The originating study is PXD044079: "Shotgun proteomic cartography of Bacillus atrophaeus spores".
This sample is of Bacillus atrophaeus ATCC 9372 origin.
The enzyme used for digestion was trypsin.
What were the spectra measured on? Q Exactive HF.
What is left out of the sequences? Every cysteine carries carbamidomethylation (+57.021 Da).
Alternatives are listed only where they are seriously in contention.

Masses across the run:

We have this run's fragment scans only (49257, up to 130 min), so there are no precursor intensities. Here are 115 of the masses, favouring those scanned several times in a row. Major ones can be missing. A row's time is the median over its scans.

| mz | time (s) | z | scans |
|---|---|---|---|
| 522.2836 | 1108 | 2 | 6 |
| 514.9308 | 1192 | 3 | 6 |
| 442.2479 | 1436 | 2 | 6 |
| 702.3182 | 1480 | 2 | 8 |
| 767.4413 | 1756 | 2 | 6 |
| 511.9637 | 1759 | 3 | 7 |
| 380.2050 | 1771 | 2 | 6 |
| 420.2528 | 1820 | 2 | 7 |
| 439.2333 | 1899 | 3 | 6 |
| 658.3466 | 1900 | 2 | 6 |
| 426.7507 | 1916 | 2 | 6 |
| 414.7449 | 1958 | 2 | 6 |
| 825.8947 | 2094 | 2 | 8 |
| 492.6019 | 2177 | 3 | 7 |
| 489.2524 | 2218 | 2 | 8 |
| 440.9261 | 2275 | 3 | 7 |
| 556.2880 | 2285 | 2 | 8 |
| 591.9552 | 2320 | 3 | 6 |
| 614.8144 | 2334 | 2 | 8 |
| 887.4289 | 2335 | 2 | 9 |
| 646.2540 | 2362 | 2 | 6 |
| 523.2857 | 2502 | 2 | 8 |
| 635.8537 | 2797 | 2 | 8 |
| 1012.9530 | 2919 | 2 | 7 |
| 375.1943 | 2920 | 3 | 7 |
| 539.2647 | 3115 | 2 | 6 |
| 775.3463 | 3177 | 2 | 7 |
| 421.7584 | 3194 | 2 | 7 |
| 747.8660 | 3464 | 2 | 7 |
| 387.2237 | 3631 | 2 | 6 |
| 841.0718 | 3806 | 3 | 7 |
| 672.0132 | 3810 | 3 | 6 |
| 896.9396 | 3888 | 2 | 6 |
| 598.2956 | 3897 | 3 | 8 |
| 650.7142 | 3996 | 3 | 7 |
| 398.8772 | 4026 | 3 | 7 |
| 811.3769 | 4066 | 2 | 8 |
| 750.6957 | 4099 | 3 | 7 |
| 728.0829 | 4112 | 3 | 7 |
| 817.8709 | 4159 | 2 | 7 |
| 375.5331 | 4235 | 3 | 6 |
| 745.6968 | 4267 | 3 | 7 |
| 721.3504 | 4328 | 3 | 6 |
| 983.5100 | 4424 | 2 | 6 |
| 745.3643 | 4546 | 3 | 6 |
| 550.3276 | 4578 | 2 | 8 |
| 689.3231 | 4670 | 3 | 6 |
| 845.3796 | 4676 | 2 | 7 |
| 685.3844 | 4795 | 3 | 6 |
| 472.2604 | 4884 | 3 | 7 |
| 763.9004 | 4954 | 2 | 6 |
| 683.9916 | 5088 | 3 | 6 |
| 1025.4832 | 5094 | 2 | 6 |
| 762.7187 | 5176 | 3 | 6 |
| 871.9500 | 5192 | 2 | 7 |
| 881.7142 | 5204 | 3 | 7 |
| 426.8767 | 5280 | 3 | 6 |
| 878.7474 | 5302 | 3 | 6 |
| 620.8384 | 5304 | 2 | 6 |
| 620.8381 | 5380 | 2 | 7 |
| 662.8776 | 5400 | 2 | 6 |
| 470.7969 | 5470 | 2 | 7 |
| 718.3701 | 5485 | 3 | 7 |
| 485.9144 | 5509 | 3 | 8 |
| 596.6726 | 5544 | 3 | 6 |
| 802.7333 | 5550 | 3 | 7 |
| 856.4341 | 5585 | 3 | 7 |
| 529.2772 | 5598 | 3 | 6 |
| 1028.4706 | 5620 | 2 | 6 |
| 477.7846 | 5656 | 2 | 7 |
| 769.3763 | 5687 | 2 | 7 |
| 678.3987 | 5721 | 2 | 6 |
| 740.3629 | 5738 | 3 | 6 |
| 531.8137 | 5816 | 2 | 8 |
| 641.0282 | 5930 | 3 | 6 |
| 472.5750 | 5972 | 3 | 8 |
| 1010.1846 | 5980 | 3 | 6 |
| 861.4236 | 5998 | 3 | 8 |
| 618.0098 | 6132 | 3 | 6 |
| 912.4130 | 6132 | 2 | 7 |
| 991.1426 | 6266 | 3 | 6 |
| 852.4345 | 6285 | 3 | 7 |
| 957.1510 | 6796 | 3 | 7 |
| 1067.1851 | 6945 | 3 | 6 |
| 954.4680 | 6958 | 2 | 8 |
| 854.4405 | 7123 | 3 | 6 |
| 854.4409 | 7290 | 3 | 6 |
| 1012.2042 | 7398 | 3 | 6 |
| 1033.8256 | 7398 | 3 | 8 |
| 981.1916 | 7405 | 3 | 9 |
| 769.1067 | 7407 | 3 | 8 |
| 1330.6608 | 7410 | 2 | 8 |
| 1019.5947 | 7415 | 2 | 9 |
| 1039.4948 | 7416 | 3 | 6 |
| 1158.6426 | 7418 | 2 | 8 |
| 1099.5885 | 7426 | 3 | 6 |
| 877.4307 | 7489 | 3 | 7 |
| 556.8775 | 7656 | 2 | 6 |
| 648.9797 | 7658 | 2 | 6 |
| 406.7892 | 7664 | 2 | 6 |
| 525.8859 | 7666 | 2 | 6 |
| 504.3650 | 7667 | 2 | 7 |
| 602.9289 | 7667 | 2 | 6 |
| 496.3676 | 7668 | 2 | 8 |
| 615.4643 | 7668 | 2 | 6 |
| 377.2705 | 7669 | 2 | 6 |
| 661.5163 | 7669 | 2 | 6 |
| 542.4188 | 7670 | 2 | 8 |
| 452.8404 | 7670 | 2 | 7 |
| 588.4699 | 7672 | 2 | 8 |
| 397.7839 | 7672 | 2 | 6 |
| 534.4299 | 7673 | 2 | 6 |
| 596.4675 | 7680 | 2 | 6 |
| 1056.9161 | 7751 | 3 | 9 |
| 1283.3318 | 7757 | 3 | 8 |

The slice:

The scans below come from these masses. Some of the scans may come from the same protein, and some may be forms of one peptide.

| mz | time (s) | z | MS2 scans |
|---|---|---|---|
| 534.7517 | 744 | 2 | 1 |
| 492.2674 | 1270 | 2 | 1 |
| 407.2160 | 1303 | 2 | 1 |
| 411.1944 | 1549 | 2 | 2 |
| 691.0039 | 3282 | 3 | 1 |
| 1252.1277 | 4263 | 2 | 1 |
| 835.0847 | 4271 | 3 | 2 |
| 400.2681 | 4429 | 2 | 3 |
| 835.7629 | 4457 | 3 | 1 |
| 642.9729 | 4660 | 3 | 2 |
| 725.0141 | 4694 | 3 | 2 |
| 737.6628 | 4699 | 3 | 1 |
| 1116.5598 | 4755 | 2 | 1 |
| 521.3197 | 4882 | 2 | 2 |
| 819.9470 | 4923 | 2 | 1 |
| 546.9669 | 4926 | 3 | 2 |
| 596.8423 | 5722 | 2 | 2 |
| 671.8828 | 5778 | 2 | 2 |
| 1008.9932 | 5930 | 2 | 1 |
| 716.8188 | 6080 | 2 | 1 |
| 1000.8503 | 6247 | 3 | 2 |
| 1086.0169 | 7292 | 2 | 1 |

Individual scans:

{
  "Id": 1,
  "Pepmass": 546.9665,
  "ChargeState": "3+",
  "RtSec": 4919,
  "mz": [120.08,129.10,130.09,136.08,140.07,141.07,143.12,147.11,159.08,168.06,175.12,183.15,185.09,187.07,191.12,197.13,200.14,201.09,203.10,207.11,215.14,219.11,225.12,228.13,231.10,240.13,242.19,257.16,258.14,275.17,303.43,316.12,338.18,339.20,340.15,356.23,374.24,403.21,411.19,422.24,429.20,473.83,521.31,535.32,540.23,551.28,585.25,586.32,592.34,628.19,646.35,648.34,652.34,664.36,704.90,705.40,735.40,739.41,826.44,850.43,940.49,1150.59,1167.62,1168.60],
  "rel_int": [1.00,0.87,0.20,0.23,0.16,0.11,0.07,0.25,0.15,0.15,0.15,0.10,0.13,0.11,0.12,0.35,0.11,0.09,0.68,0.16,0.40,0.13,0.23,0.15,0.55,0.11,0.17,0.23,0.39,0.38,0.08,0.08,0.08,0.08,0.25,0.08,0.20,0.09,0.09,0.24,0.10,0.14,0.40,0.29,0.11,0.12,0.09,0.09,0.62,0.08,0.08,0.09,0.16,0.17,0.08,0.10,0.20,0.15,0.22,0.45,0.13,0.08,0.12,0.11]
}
Identified fragments: imm F 120.08; y1-H2O 129.10; y1-NH3 130.09; y1 147.11; internal-FA-CO 191.12; internal-NL-CO 200.14; a2 203.10; internal-FA 219.11; internal-NL 228.13; b2 231.10; internal-LK 242.19; y2-H2O 257.16; y2-NH3 258.14; y2 275.17; y3-H2O 356.23; y3 374.24; y4 521.31; b10-NH3++ 551.28; b5 586.32; y5 592.34; y12++ 704.90; y12++ isotope 705.40; y6 739.41; y7 826.44; y8 940.49; y10-NH3 1150.59; y10 1167.62
Call: TELKNLNSFAFVQK, probability 0.99
Protein: Aspartyl/glutamyl-tRNA(Asn/Gln) amidotransferase subunit B (gatB, A0ABM5LTF7)

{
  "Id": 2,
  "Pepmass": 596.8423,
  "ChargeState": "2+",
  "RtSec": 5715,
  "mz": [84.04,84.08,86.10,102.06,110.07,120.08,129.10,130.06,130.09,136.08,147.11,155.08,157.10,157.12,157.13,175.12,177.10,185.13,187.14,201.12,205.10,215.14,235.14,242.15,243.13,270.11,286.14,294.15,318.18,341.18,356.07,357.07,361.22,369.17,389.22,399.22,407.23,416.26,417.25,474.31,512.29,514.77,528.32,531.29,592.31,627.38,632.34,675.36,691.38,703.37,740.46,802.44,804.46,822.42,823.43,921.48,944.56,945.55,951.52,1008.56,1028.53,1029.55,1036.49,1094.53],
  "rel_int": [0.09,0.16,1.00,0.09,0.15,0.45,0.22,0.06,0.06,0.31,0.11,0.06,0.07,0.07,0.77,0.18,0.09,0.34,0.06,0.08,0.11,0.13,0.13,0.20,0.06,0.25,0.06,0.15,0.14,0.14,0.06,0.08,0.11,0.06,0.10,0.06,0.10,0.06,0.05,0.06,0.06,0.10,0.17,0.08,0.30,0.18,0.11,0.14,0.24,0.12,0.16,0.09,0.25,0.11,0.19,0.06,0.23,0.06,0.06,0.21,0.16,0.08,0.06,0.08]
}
Identified fragments: imm Q-NH3 84.04; imm K-NH3 84.08; imm L/I 86.10; imm F 120.08; y1-H2O 129.10; y1-NH3 130.09; y1 147.11; internal-VG 157.10; a2 157.13; internal-GF-CO 177.10; b2 185.13; internal-GF 205.10; b3 242.15; y2 294.15; internal-IGF 318.18; a4 361.22; b4 389.22; y3 407.23; internal-GFLV 417.25; y5-CH4SO 528.32; y5 592.31; y6-CH4SO 627.38; y6 691.38; y7-CH4SO 740.46; y7 804.46; y9-CH4SO 944.56; y8 951.52; y9 1008.56; b10-NH3 1029.55
Call: AIGFLVGQIM(+15.99)K, probability 0.99
Protein: Aspartyl/glutamyl-tRNA(Asn/Gln) amidotransferase subunit B (gatB, A0ABM5LTF7)

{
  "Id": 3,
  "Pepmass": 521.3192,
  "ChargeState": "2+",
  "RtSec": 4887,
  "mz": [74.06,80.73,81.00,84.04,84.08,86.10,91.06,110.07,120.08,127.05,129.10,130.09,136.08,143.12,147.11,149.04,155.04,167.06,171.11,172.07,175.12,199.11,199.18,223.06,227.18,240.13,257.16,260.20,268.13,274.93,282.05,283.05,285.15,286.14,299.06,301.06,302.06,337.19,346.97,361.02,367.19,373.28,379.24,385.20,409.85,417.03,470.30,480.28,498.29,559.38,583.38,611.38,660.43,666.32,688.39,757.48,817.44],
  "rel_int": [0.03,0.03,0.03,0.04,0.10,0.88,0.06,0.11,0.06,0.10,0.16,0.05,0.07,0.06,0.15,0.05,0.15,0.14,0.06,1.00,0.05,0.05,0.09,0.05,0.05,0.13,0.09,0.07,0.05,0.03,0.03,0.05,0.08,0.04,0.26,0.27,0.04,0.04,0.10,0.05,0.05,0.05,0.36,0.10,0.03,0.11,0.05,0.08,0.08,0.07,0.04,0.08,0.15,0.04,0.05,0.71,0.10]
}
Identified fragments: imm T 74.06; imm K-NH3 84.08; imm L/I 86.10; y1-H2O 129.10; y1-NH3 130.09; y1 147.11; b2-NH3 155.04; internal-PT-CO 171.11; b2 172.07; internal-PT 199.11; internal-LL-CO 199.18; internal-LL 227.18; a3 257.16; y2 260.20; b3-NH3 268.13; b3 285.15; y3 373.28; y7++ 379.24; internal-PTSV 385.20; y5 559.38; internal-PTSVLL 611.38; y6 660.43; y7 757.48
Call: GNLPTSVLLK, probability 0.99
Protein: Phosphate butyryltransferase (BATR1942_10350, A0ABM5LYY8)

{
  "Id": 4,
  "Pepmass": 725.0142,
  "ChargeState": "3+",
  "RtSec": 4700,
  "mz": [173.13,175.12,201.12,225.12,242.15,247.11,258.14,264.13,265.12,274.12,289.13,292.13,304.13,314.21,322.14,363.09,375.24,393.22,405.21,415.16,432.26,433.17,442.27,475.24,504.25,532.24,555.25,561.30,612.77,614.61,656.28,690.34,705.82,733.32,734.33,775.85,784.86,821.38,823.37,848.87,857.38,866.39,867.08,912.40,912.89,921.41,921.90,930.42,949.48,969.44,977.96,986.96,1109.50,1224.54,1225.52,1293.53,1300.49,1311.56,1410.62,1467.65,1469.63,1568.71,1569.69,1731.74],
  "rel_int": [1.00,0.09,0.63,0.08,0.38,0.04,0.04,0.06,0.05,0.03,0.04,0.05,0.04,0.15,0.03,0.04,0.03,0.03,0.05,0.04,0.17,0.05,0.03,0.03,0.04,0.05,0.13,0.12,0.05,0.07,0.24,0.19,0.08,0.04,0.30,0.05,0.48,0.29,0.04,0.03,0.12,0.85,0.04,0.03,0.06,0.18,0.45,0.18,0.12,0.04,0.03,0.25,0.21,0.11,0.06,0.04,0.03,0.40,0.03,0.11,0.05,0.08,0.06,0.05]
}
Identified fragments: a2 173.13; y1 175.12; b2 201.12; internal-IQ 242.15; internal-YT-H2O 247.11; internal-TGV 258.14; internal-QY-CO 264.13; internal-YT 265.12; internal-CK 289.13; internal-QY 292.13; internal-YTG-H2O 304.13; b3 314.21; internal-YTG 322.14; internal-SDC 363.09; y3 375.24; internal-IQY 405.21; y4 432.26; b4 442.27; y8++ 475.24; y9++ 555.25; y5 561.30; y10++ 612.77; y11++ 656.28; y6 690.34; y12++ 705.82; y13++ 734.33; y14-H2O++ 775.85; y14++ 784.86; y7 821.38; y15-H2O++ 857.38; y15++ 866.39; y16-H2O++ 921.41; y16-NH3++ 921.90; y16++ 930.42; y17-H2O++ 977.96; y17++ 986.96; y9 1109.50; b11 1224.54; y11-H2O 1293.53; y11 1311.56; y12 1410.62; y13 1467.65; y14 1568.71; y15 1731.74
Call: SIIQYTGVSDCKMEEGSLR, probability 0.99
Protein: Aspartyl/glutamyl-tRNA(Asn/Gln) amidotransferase subunit B (gatB, A0ABM5LTF7)

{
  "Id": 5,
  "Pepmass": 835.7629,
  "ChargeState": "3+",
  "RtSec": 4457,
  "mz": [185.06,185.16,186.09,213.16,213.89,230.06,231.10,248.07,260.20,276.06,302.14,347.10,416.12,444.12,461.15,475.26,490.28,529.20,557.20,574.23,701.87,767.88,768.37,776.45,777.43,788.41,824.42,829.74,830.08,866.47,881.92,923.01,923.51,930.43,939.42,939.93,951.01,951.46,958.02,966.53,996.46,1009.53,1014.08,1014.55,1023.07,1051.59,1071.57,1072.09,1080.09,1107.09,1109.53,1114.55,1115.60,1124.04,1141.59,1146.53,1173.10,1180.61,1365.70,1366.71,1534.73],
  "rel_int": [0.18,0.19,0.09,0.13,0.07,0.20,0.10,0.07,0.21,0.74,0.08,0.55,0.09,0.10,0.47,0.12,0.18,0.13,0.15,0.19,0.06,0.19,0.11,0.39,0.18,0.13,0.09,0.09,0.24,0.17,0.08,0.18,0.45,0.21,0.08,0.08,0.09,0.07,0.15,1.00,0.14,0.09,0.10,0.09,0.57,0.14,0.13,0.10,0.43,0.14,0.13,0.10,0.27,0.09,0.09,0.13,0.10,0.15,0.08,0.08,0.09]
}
Identified fragments: internal-AN 186.09; internal-TE 231.10; a2 248.07; y2 260.20; b2 276.06; b3 347.10; b4-NH3 444.12; b4 461.15; y4 490.28; b5-NH3 557.20; b5 574.23; y7 776.45; y14++ 788.41; precursor-H2O+++ 829.74; precursor-NH3+++ 830.08; y15++ 866.47; y16++ 923.01; y8 923.51; b8 930.43; y17-NH3++ 958.02; y17++ 966.53; y18-H2O++ 1014.08; y18-NH3++ 1014.55; y18++ 1023.07; y9 1051.59; y19-NH3++ 1071.57; y19++ 1080.09; y20-NH3++ 1107.09; b20-H2O++ 1114.55; y20++ 1115.60; y21++ 1173.10; y10 1180.61; y12 1365.70; y12 isotope 1366.71
Call: CDANISLRPIGQEQFGTKTELK, probability 0.99
Protein: Aspartyl/glutamyl-tRNA(Asn/Gln) amidotransferase subunit B (gatB, A0ABM5LTF7)

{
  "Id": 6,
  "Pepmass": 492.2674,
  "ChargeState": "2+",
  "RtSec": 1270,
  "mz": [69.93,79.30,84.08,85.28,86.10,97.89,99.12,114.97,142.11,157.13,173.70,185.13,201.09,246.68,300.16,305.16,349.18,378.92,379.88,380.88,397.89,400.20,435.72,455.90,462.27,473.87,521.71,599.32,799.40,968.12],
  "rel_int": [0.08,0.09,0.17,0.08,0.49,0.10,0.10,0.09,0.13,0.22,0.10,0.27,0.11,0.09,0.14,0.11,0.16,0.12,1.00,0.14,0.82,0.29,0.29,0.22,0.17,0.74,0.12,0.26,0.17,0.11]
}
Identified fragments: imm L/I 86.10; a2 157.13; b2 185.13; y5++ 300.16; y3 349.18; y7++ 400.20; y8++ 435.72; y4 462.27; y5 599.32; y7 799.40
Call: LAAEHLSSR, probability 0.99
Protein: Phosphate butyryltransferase (BATR1942_10350, A0ABM5LYY8)

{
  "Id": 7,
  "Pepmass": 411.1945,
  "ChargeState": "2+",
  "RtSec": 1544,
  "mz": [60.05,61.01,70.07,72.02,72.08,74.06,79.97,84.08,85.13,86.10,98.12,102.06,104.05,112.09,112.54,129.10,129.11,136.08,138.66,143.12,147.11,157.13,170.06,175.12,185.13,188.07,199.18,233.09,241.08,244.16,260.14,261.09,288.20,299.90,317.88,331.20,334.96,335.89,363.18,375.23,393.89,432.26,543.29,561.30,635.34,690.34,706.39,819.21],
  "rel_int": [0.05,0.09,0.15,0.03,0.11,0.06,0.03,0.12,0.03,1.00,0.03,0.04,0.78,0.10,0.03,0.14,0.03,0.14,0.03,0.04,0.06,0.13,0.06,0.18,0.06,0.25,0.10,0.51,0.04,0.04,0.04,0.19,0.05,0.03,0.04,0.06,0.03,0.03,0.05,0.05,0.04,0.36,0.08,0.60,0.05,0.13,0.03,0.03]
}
Against scan 4, this peptide measures about 1351.65 Da lighter. Shared peaks include scan 4's y1, y3, y4, y5 and y6.
Identified fragments: imm S 60.05; imm L/I 86.10; imm E 102.06; imm M 104.05; imm R-NH3 112.09; imm R 129.11; y1 175.12; a2 233.09; b2 261.09; y2 288.20; y3 375.23; y4 432.26; y5-H2O 543.29; y5 561.30; y6 690.34
Call: MEEGSLR, probability 0.99
Protein: Aspartyl/glutamyl-tRNA(Asn/Gln) amidotransferase subunit B (gatB, A0ABM5LTF7)

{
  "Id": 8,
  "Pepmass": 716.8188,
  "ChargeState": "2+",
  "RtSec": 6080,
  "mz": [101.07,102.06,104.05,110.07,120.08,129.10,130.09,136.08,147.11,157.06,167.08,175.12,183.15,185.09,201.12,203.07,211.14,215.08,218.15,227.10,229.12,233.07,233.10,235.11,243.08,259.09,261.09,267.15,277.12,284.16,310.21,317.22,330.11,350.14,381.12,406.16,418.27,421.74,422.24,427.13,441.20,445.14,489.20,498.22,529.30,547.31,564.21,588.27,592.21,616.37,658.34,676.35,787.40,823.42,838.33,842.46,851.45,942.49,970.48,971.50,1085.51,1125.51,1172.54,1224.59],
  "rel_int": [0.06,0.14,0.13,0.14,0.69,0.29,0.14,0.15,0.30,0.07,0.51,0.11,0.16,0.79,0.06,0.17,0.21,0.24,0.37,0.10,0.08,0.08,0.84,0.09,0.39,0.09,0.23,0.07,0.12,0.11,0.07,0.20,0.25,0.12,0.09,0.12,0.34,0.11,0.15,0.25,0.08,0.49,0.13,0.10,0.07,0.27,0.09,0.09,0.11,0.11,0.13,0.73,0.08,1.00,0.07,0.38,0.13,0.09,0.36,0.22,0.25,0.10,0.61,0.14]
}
Identified fragments: a1 102.06; imm M 104.05; imm F 120.08; y1-H2O 129.10; y1-NH3 130.09; y1 147.11; y2-NH3 201.12; internal-SD 203.07; y2 218.15; a2 233.10; b2-H2O 243.08; internal-EE 259.09; b2 261.09; internal-FE 277.12; y3 317.22; b3-H2O 330.11; internal-SDF 350.14; internal-FEE 406.16; y4 418.27; b4-H2O 445.14; y5-H2O 529.30; y5 547.31; b5-H2O 592.21; y6-H2O 658.34; y6 676.35; y7 823.42; y8 970.48; y9 1085.51; y10 1172.54
Call: EMSDFFEETVAK, probability 0.99
Protein: Aspartyl/glutamyl-tRNA(Asn/Gln) amidotransferase subunit B (gatB, A0ABM5LTF7)

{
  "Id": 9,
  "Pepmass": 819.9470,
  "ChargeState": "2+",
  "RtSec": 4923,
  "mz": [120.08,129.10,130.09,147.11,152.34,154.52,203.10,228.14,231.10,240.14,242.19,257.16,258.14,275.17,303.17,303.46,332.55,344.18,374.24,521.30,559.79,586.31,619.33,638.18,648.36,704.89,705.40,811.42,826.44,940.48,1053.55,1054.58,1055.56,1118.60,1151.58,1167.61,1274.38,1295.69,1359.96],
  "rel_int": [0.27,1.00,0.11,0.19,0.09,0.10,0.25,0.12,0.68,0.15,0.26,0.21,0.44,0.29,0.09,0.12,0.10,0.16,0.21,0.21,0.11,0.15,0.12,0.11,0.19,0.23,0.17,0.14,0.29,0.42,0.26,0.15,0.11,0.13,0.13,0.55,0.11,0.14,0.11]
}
The same neutral mass as scan 1, in a different charge state and at about the same time. Shared peaks include scan 1's y1, y2, y3, y4, y7, y8, y10 and y12++.
Identified fragments: imm F 120.08; y1-H2O 129.10; y1-NH3 130.09; y1 147.11; a2 203.10; internal-NL 228.14; b2 231.10; internal-LK 242.19; y2-H2O 257.16; y2-NH3 258.14; y2 275.17; b3 344.18; y3 374.24; y4 521.30; b10++ 559.79; b5 586.31; y11++ 648.36; y12++ 704.89; precursor-NH3++ 811.42; y7 826.44; y8 940.48; y9 1053.55; b10 1118.60; y10 1167.61; y11 1295.69
Call: TELKNLNSFAFVQK, probability 0.99
Protein: Aspartyl/glutamyl-tRNA(Asn/Gln) amidotransferase subunit B (gatB, A0ABM5LTF7)

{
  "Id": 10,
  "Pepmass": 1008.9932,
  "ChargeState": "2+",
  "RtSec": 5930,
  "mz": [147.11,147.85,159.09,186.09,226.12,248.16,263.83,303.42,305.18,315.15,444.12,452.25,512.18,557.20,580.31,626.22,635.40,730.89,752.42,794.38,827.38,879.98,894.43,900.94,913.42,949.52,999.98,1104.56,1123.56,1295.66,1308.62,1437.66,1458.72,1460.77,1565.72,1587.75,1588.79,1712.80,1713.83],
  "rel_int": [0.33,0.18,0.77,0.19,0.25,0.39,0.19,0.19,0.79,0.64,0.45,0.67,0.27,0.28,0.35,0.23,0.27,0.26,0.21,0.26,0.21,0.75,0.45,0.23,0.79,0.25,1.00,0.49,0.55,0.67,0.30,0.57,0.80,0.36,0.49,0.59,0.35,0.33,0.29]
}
Identified fragments: y1 147.11; internal-GQ 186.09; y2 248.16; y3 305.18; b4 444.12; y4 452.25; b5 557.20; y5 580.31; b6-H2O 626.22; y13++ 730.89; y8 894.43; b8 913.42; precursor-H2O++ 999.98; y10 1104.56; b10 1123.56; b12 1308.62; b13 1437.66; y13 1460.77; b14 1565.72; b15 1712.80
Call: CDAN(-17.03)ISLRPIGQEQFGTK, probability 0.55
Protein: Aspartyl/glutamyl-tRNA(Asn/Gln) amidotransferase subunit B (gatB, A0ABM5LTF7), if the peptide is right

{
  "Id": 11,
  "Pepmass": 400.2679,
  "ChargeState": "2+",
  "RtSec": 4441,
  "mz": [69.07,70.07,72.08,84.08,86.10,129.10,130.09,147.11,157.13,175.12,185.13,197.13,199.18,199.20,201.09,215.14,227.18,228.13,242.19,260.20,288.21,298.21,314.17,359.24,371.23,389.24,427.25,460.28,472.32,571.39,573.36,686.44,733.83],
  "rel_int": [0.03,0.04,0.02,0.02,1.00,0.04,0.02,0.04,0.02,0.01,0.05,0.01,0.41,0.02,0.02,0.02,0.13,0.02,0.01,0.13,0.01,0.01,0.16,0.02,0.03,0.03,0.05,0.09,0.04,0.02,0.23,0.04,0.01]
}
Identified fragments: imm K-NH3 84.08; imm L/I 86.10; y1-H2O 129.10; y1-NH3 130.09; y1 147.11; internal-LA-CO 157.13; internal-LA 185.13; a2 199.18; internal-AE 201.09; b2 227.18; y2-H2O 242.19; y2 260.20; internal-LLA 298.21; internal-LAE 314.17; y3-H2O 371.23; y3 389.24; internal-LLAE 427.25; y4 460.28; y5 573.36; y6 686.44
Call: ILLAEIK, probability 0.99
Protein: Aspartyl/glutamyl-tRNA(Asn/Gln) amidotransferase subunit B (gatB, A0ABM5LTF7)

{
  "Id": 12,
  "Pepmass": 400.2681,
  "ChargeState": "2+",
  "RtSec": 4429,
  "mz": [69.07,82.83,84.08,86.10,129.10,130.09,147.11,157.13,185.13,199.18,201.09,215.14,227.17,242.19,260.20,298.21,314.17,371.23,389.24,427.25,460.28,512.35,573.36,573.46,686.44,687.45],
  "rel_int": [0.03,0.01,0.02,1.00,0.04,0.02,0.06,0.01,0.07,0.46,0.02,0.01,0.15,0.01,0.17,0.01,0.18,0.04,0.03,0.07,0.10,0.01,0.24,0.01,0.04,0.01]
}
The same precursor as scan 11 and at about the same time. Shared peaks include that scan's b2, y1, y2, y3, y4, y5 and y6.
Identified fragments: imm K-NH3 84.08; imm L/I 86.10; y1-H2O 129.10; y1-NH3 130.09; y1 147.11; internal-LA-CO 157.13; internal-LA 185.13; a2 199.18; internal-AE 201.09; b2 227.17; y2-H2O 242.19; y2 260.20; internal-LLA 298.21; internal-LAE 314.17; y3-H2O 371.23; y3 389.24; internal-LLAE 427.25; y4 460.28; y5 573.36; y6 686.44
Call: ILLAEIK, probability 0.99
Protein: Aspartyl/glutamyl-tRNA(Asn/Gln) amidotransferase subunit B (gatB, A0ABM5LTF7)

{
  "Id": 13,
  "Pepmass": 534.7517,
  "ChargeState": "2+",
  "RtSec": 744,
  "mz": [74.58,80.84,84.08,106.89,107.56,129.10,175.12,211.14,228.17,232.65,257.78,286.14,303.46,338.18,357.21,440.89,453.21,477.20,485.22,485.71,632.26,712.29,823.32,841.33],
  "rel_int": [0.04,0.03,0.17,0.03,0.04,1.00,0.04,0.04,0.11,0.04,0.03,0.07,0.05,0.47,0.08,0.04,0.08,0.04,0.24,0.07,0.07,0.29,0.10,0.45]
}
Identified fragments: imm K-NH3 84.08; y1 175.12; b2-NH3 211.14; b2 228.17; y2 338.18; b3 357.21; y3 453.21; y8++ 485.22; y6 712.29; y7-H2O 823.32; y7 841.33
Call: VKEGSDDYR, probability 0.99
Protein: Aspartyl/glutamyl-tRNA(Asn/Gln) amidotransferase subunit B (gatB, A0ABM5LTF7)

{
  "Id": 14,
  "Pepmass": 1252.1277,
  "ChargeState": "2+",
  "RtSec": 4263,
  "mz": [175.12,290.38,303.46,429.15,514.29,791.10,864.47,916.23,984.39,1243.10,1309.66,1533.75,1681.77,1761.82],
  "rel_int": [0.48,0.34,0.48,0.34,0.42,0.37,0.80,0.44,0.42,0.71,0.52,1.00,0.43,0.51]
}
Identified fragments: y1 175.12; b5 514.29; y7 864.47; precursor-H2O++ 1243.10; y13 1533.75; y15 1761.82
Call: LVTEALDNNPQSIEDFKNGKDR, probability 0.60
Protein: Aspartyl/glutamyl-tRNA(Asn/Gln) amidotransferase subunit B (gatB, A0ABM5LTF7), if the peptide is right

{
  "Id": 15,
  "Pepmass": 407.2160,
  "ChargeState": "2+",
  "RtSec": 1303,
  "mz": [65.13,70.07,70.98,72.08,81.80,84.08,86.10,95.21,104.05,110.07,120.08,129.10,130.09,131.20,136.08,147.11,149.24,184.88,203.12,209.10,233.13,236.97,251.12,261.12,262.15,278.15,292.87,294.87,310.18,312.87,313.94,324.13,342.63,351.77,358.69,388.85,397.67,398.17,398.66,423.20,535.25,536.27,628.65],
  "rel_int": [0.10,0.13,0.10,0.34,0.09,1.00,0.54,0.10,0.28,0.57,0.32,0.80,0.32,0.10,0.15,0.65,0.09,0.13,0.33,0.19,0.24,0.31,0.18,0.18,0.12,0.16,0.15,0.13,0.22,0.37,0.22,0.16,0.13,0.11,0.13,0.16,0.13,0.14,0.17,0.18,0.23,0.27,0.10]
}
Identified fragments: imm V 72.08; imm K-NH3 84.08; imm L/I 86.10; imm M 104.05; imm H 110.07; y1-H2O 129.10; y1-NH3 130.09; y1 147.11; b2 209.10; y2-NH3 261.12; y2 278.15; b3 324.13; b4 423.20; b5 536.27
Call: HADVLMK, probability 0.90
Protein: Phosphate butyryltransferase (BATR1942_10350, A0ABM5LYY8)

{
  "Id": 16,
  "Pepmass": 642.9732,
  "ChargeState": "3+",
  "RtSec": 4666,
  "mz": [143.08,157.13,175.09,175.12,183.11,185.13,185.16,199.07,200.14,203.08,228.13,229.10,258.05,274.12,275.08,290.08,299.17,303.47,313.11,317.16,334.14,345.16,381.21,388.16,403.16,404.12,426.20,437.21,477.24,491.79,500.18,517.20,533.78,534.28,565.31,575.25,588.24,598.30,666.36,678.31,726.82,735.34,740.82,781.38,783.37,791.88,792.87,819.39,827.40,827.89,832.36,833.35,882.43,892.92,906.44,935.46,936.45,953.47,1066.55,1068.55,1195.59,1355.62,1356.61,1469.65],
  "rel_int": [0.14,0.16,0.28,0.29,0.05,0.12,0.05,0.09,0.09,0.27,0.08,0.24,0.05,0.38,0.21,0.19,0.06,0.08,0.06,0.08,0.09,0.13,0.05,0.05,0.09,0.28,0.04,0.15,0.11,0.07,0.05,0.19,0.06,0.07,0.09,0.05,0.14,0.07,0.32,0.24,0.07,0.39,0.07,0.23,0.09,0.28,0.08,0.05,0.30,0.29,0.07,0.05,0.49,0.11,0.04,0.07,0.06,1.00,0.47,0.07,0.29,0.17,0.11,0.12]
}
Identified fragments: b2 143.08; internal-AL-CO 157.13; internal-AM-CO 175.09; y1 175.12; internal-AL 185.13; internal-LN-CO 200.14; internal-AM 203.08; internal-LN 228.13; b3 274.12; internal-NC 275.08; internal-CE 290.08; internal-ALN 299.17; a4 317.16; b4 345.16; internal-LNC 388.16; internal-CEI 403.16; internal-NCE 404.12; y3 437.21; y8++ 477.24; internal-LNCE 517.20; y9++ 533.78; y9++ isotope 534.28; y4 565.31; y10++ 598.30; y5 666.36; y11++ 678.31; y12-NH3++ 726.82; y12++ 735.34; y6 781.38; y13-NH3++ 783.37; y13++ 791.88; b15++ 819.39; y14++ 827.40; y7 882.43; y15++ 892.92; y8-H2O 935.46; y8 953.47; y9 1066.55; y10 1195.59; y11 1355.62
Call: AAMALNCEIATDTKFDR, probability 0.99
Protein: Aspartyl/glutamyl-tRNA(Asn/Gln) amidotransferase subunit B (gatB, A0ABM5LTF7)

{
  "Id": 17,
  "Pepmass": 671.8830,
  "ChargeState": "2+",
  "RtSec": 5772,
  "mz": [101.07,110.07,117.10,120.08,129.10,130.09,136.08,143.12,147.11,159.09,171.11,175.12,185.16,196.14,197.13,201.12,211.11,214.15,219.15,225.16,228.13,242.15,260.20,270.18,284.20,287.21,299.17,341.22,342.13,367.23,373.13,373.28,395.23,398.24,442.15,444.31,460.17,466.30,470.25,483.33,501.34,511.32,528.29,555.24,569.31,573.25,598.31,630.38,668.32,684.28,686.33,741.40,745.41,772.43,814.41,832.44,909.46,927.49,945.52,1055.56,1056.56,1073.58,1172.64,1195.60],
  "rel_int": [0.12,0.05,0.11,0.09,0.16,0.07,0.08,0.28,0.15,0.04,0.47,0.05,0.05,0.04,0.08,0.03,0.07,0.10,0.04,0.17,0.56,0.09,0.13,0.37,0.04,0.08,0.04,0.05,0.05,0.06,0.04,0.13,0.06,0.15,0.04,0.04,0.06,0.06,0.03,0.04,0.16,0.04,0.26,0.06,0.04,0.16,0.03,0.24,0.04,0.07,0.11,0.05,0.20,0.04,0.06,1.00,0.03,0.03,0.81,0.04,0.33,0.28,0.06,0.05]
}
Identified fragments: imm Q 101.07; y1-H2O 129.10; y1-NH3 130.09; a2 143.12; y1 147.11; b2 171.11; internal-IS 201.12; internal-QI-CO 214.15; internal-VQ 228.13; internal-QI 242.15; y2 260.20; b3 270.18; internal-LVQ 341.22; internal-DEGA 373.13; y3 373.28; b4 398.24; y4 444.31; a5 483.33; y5 501.34; b5 511.32; y10-H2O++ 528.29; y6 630.38; y7 745.41; y8 832.44; y9 945.52; y10-H2O 1055.56; y10-NH3 1056.56; y10 1073.58; y11 1172.64
Call: GLVQISDEGALLK, probability 0.99
Protein: Aspartyl/glutamyl-tRNA(Asn/Gln) amidotransferase subunit B (gatB, A0ABM5LTF7)

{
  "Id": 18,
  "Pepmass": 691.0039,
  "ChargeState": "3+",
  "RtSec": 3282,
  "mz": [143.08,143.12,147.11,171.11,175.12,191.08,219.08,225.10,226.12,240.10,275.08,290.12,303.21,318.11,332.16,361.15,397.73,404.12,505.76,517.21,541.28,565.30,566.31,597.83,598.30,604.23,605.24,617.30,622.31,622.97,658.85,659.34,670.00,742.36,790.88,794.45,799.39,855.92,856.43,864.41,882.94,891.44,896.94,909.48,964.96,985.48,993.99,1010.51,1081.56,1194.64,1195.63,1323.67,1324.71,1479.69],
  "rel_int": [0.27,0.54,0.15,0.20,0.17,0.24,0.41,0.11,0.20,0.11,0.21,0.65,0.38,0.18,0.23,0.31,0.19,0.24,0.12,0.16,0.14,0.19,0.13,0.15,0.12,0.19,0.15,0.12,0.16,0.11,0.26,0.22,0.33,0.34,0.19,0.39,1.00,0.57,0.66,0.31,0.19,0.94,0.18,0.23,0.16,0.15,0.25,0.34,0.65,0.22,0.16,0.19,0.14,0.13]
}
Identified fragments: b2 143.08; y1 147.11; internal-AM(+15.99)-CO 191.08; internal-AM(+15.99) 219.08; b3-CH4SO 226.12; internal-NC 275.08; b3 290.12; y2 303.21; internal-M(+15.99)AL 332.16; b4 361.15; y6++ 397.73; internal-NCE 404.12; internal-LNCE 517.21; y9++ 541.28; y4 565.30; y10++ 597.83; y12++ 742.36; y13-NH3++ 790.88; y6 794.45; y13++ 799.39; y14++ 855.92; y14++ isotope 856.43; y15-NH3++ 882.94; y15++ 891.44; y7 909.48; y16++ 964.96; y8 1010.51; y9 1081.56; y10 1194.64; y11 1323.67
Call: AAM(+15.99)ALNCEIATDTKFDRK, probability 0.99
Protein: Aspartyl/glutamyl-tRNA(Asn/Gln) amidotransferase subunit B (gatB, A0ABM5LTF7)

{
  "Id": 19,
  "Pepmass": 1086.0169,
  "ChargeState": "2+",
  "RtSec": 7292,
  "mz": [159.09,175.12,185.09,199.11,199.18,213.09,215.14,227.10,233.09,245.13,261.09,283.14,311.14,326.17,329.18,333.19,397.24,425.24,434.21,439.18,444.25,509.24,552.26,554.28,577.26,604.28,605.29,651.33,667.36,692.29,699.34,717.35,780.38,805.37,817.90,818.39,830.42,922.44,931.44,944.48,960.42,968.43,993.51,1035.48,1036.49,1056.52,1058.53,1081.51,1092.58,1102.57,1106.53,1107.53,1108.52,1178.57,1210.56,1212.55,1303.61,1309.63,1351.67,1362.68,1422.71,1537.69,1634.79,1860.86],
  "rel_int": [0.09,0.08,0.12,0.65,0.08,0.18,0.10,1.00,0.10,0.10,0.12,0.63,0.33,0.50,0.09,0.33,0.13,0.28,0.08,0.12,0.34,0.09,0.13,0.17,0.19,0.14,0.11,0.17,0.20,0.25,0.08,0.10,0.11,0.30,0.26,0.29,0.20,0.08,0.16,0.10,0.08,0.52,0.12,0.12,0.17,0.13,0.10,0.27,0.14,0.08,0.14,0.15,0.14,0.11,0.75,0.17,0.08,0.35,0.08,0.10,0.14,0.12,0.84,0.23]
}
Identified fragments: imm W 159.09; internal-PD-CO 185.09; internal-PE-CO 199.11; internal-PD 213.09; internal-PE 227.10; internal-FP 245.13; a2 283.14; b2 311.14; internal-PDL 326.17; y2 333.19; internal-PDLV 425.24; internal-PEPD 439.18; internal-PEPDL 552.26; internal-PDLVE 554.28; y4 577.26; internal-PEPDLV 651.33; internal-PDLVEL 667.36; y5 692.29; y6 805.37; y13++ 817.90; y13++ isotope 818.39; y7 968.43; y8 1081.51; y9 1210.56; y10 1309.63; y11 1422.71; y13 1634.79; y15 1860.86
Call: YFPEPDLVELYIDEDWK, probability 0.99
Protein: Aspartyl/glutamyl-tRNA(Asn/Gln) amidotransferase subunit B (gatB, A0ABM5LTF7)

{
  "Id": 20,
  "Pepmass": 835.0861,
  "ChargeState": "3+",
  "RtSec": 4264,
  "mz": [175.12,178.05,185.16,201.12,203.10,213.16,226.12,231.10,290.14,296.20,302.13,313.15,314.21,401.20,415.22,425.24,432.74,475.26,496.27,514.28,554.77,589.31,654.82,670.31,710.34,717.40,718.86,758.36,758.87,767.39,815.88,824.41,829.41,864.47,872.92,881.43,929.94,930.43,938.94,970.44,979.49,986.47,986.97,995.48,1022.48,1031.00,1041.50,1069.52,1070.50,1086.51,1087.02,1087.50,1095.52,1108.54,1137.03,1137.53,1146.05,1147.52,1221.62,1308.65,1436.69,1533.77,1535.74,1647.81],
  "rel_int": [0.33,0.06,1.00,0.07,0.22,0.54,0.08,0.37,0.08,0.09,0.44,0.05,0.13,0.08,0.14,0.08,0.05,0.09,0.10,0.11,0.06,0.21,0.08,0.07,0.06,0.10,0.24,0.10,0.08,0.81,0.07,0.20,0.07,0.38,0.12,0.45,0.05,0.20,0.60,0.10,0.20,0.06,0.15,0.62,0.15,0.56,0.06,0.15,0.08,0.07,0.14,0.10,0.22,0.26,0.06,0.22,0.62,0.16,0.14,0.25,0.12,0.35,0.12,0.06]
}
Identified fragments: y1 175.12; a2 185.16; internal-VT 201.12; internal-TE-CO 203.10; b2 213.16; internal-PQ 226.12; internal-TE 231.10; y2 290.14; b3-H2O 296.20; internal-TEA 302.13; internal-PQS 313.15; b3 314.21; internal-VTEA 401.20; internal-TEAL 415.22; b4-H2O 425.24; y7++ 432.74; y4 475.26; b5-H2O 496.27; b5 514.28; y9++ 554.77; y5 589.31; y11++ 654.82; internal-PQSIED 670.31; y12-NH3++ 710.34; y6 717.40; y12++ 718.86; y13-NH3++ 758.87; y13++ 767.39; y14-NH3++ 815.88; y14++ 824.41; precursor-NH3+++ 829.41; y7 864.47; y15-NH3++ 872.92; y15++ 881.43; y16-H2O++ 929.94; y16-NH3++ 930.43; y16++ 938.94; y8 979.49; y17-H2O++ 986.47; y17-NH3++ 986.97; y17++ 995.48; y18-NH3++ 1022.48; y18++ 1031.00; y19-H2O++ 1086.51; y19-NH3++ 1087.02; y19++ 1095.52; y9 1108.54; y20-H2O++ 1137.03; y20-NH3++ 1137.53; y20++ 1146.05; y10 1221.62; y11 1308.65; y12 1436.69; y13 1533.77; y14 1647.81
Call: LVTEALDNNPQSIEDFKNGKDR, probability 0.99
Protein: Aspartyl/glutamyl-tRNA(Asn/Gln) amidotransferase subunit B (gatB, A0ABM5LTF7)

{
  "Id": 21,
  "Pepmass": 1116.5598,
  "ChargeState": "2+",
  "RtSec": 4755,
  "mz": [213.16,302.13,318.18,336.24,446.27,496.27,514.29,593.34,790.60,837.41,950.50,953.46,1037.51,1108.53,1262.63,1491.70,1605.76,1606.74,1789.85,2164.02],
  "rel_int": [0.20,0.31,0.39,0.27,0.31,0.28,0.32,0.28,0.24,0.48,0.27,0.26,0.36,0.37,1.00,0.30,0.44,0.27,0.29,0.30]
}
Against scan 20, the neutral mass is about 271.13 Da lighter. Recurring here: that scan's b2 and b5. Moved by the same mass: that scan's y5 to 318.18 (y3 here), y6 to 446.27 (y4 here), y7 to 593.34 (y5 here), y9 to 837.41 (y7 here), y10 to 950.50 (y8 here).
Identified fragments: b2 213.16; internal-TEA 302.13; y3 318.18; y4 446.27; b5-H2O 496.27; b5 514.29; y5 593.34; y7 837.41; y8 950.50; b9-NH3 953.46; y9 1037.51; y11 1262.63; y14 1605.76; y16 1789.85
Call: LVTEALDNNPQSIEDFKNGK, probability 0.99
Protein: Aspartyl/glutamyl-tRNA(Asn/Gln) amidotransferase subunit B (gatB, A0ABM5LTF7)

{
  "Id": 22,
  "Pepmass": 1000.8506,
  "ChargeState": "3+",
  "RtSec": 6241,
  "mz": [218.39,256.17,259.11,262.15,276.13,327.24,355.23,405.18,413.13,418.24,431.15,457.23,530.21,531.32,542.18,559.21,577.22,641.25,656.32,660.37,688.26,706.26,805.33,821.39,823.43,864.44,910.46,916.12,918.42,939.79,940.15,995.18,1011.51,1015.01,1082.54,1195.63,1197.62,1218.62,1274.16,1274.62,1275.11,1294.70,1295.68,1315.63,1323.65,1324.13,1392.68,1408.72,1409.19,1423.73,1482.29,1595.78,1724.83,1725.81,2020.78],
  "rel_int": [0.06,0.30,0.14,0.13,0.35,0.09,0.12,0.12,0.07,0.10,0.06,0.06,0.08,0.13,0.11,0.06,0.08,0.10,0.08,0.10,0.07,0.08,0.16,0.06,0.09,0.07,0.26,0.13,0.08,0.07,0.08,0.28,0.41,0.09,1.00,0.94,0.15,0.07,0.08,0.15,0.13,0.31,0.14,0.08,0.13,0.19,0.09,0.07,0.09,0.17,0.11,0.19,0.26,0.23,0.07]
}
Identified fragments: none made
Call: no reliable match
Some peaks fit a peptide that may have been co-isolated: FQEGDEVIATSYELGVSR, charge 2, m/z 1000.48; its peaks: y2 262.15; b2 276.13; b3 405.18; y4 418.24; y6 660.37; b7 805.33; y7 823.43; y8 910.46; b8 918.42; y9 1011.51; y10 1082.54; y11 1195.63; y12 1294.70; y15 1595.78; y16 1724.83

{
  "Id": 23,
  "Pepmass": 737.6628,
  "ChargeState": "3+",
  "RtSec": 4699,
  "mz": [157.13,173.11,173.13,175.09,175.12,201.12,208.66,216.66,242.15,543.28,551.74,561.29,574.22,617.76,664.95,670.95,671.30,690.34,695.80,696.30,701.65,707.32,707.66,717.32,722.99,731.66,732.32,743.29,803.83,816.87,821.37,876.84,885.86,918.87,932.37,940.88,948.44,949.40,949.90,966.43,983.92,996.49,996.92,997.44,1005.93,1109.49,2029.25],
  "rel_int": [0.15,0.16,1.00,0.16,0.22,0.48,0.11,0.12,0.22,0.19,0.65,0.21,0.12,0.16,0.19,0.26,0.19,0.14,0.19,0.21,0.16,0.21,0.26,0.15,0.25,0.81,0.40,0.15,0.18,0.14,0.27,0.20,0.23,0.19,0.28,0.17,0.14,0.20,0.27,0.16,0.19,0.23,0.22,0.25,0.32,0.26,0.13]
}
Relative to scan 4, the neutral mass is about 37.95 Da heavier. Shared peaks include scan 4's b2, y1, y5, y6, y7 and y9. Shifted by that mass, divided by the ion's charge: that scan's y14++ to 803.83, y16++ to 949.40, y17++ to 1005.93.
Identified fragments: a2 173.13; y1 175.12; b2 201.12; internal-IQ 242.15; y5-H2O 543.28; y5 561.29; y17+++ 670.95; y6 690.34; b12++ 695.80; b12++ isotope 696.30; precursor-H2O+++ 731.66; y14++ 803.83; y7 821.37; y15-NH3++ 876.84; b16++ 918.87; y16-NH3++ 940.88; y16++ 949.40; y16++ isotope 949.90; y17-H2O++ 996.92; y17-NH3++ 997.44; y17++ 1005.93; y9 1109.49
Call: SIIQYTGVSDCKMEEGSLR, carrying a calcium ion in place of two protons (+37.947 Da) at an undetermined site, probability 0.90
Protein: Aspartyl/glutamyl-tRNA(Asn/Gln) amidotransferase subunit B (gatB, A0ABM5LTF7)

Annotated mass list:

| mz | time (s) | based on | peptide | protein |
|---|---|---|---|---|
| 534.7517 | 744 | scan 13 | VKEGSDDYR | gatB |
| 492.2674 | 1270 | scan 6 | LAAEHLSSR | Phosphate butyryltransferase (A0ABM5LYY8) |
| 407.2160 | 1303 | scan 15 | HADVLMK | Phosphate butyryltransferase (A0ABM5LYY8) |
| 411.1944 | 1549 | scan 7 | MEEGSLR | gatB |
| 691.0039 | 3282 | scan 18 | AAM(+15.99)ALNCEIATDTKFDRK | gatB |
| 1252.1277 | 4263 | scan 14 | LVTEALDNNPQSIEDFKNGKDR (uncertain) | gatB, if the peptide is right |
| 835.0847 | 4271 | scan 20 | LVTEALDNNPQSIEDFKNGKDR | gatB |
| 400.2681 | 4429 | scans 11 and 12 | ILLAEIK | gatB |
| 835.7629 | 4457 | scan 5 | CDANISLRPIGQEQFGTKTELK | gatB |
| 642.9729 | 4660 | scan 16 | AAMALNCEIATDTKFDR | gatB |
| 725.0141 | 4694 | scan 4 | SIIQYTGVSDCKMEEGSLR | gatB |
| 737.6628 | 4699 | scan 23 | SIIQYTGVSDCKMEEGSLR, carrying a calcium ion in place of two protons (+37.947 Da) at an undetermined site | gatB |
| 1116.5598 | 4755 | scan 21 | LVTEALDNNPQSIEDFKNGK | gatB |
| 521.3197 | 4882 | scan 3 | GNLPTSVLLK | Phosphate butyryltransferase (A0ABM5LYY8) |
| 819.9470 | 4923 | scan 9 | TELKNLNSFAFVQK | gatB |
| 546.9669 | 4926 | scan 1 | TELKNLNSFAFVQK | gatB |
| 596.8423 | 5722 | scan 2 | AIGFLVGQIM(+15.99)K | gatB |
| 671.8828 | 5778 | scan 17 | GLVQISDEGALLK | gatB |
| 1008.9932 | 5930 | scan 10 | CDAN(-17.03)ISLRPIGQEQFGTK (uncertain) | gatB, if the peptide is right |
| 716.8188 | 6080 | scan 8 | EMSDFFEETVAK | gatB |
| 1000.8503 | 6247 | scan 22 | unassigned | - |
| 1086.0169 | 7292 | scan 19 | YFPEPDLVELYIDEDWK | gatB |

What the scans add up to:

- Scans 1, 2, 4, 5, 7, 8, 9, 11, 12, 13, 16, 17, 18, 19, 20, 21 and 23: 14 peptides of Aspartyl/glutamyl-tRNA(Asn/Gln) amidotransferase subunit B (gatB, A0ABM5LTF7). These scans cover residues 62-79, 173-223, 261-286, 323-334, 409-454 and 468-474 of its 476 residues. Scans 10 and 14 may belong here too.
- Scans 3, 6 and 15: 3 peptides of Phosphate butyryltransferase (BATR1942_10350, A0ABM5LYY8). These scans cover residues 34-42 and 89-105 of its 301 residues.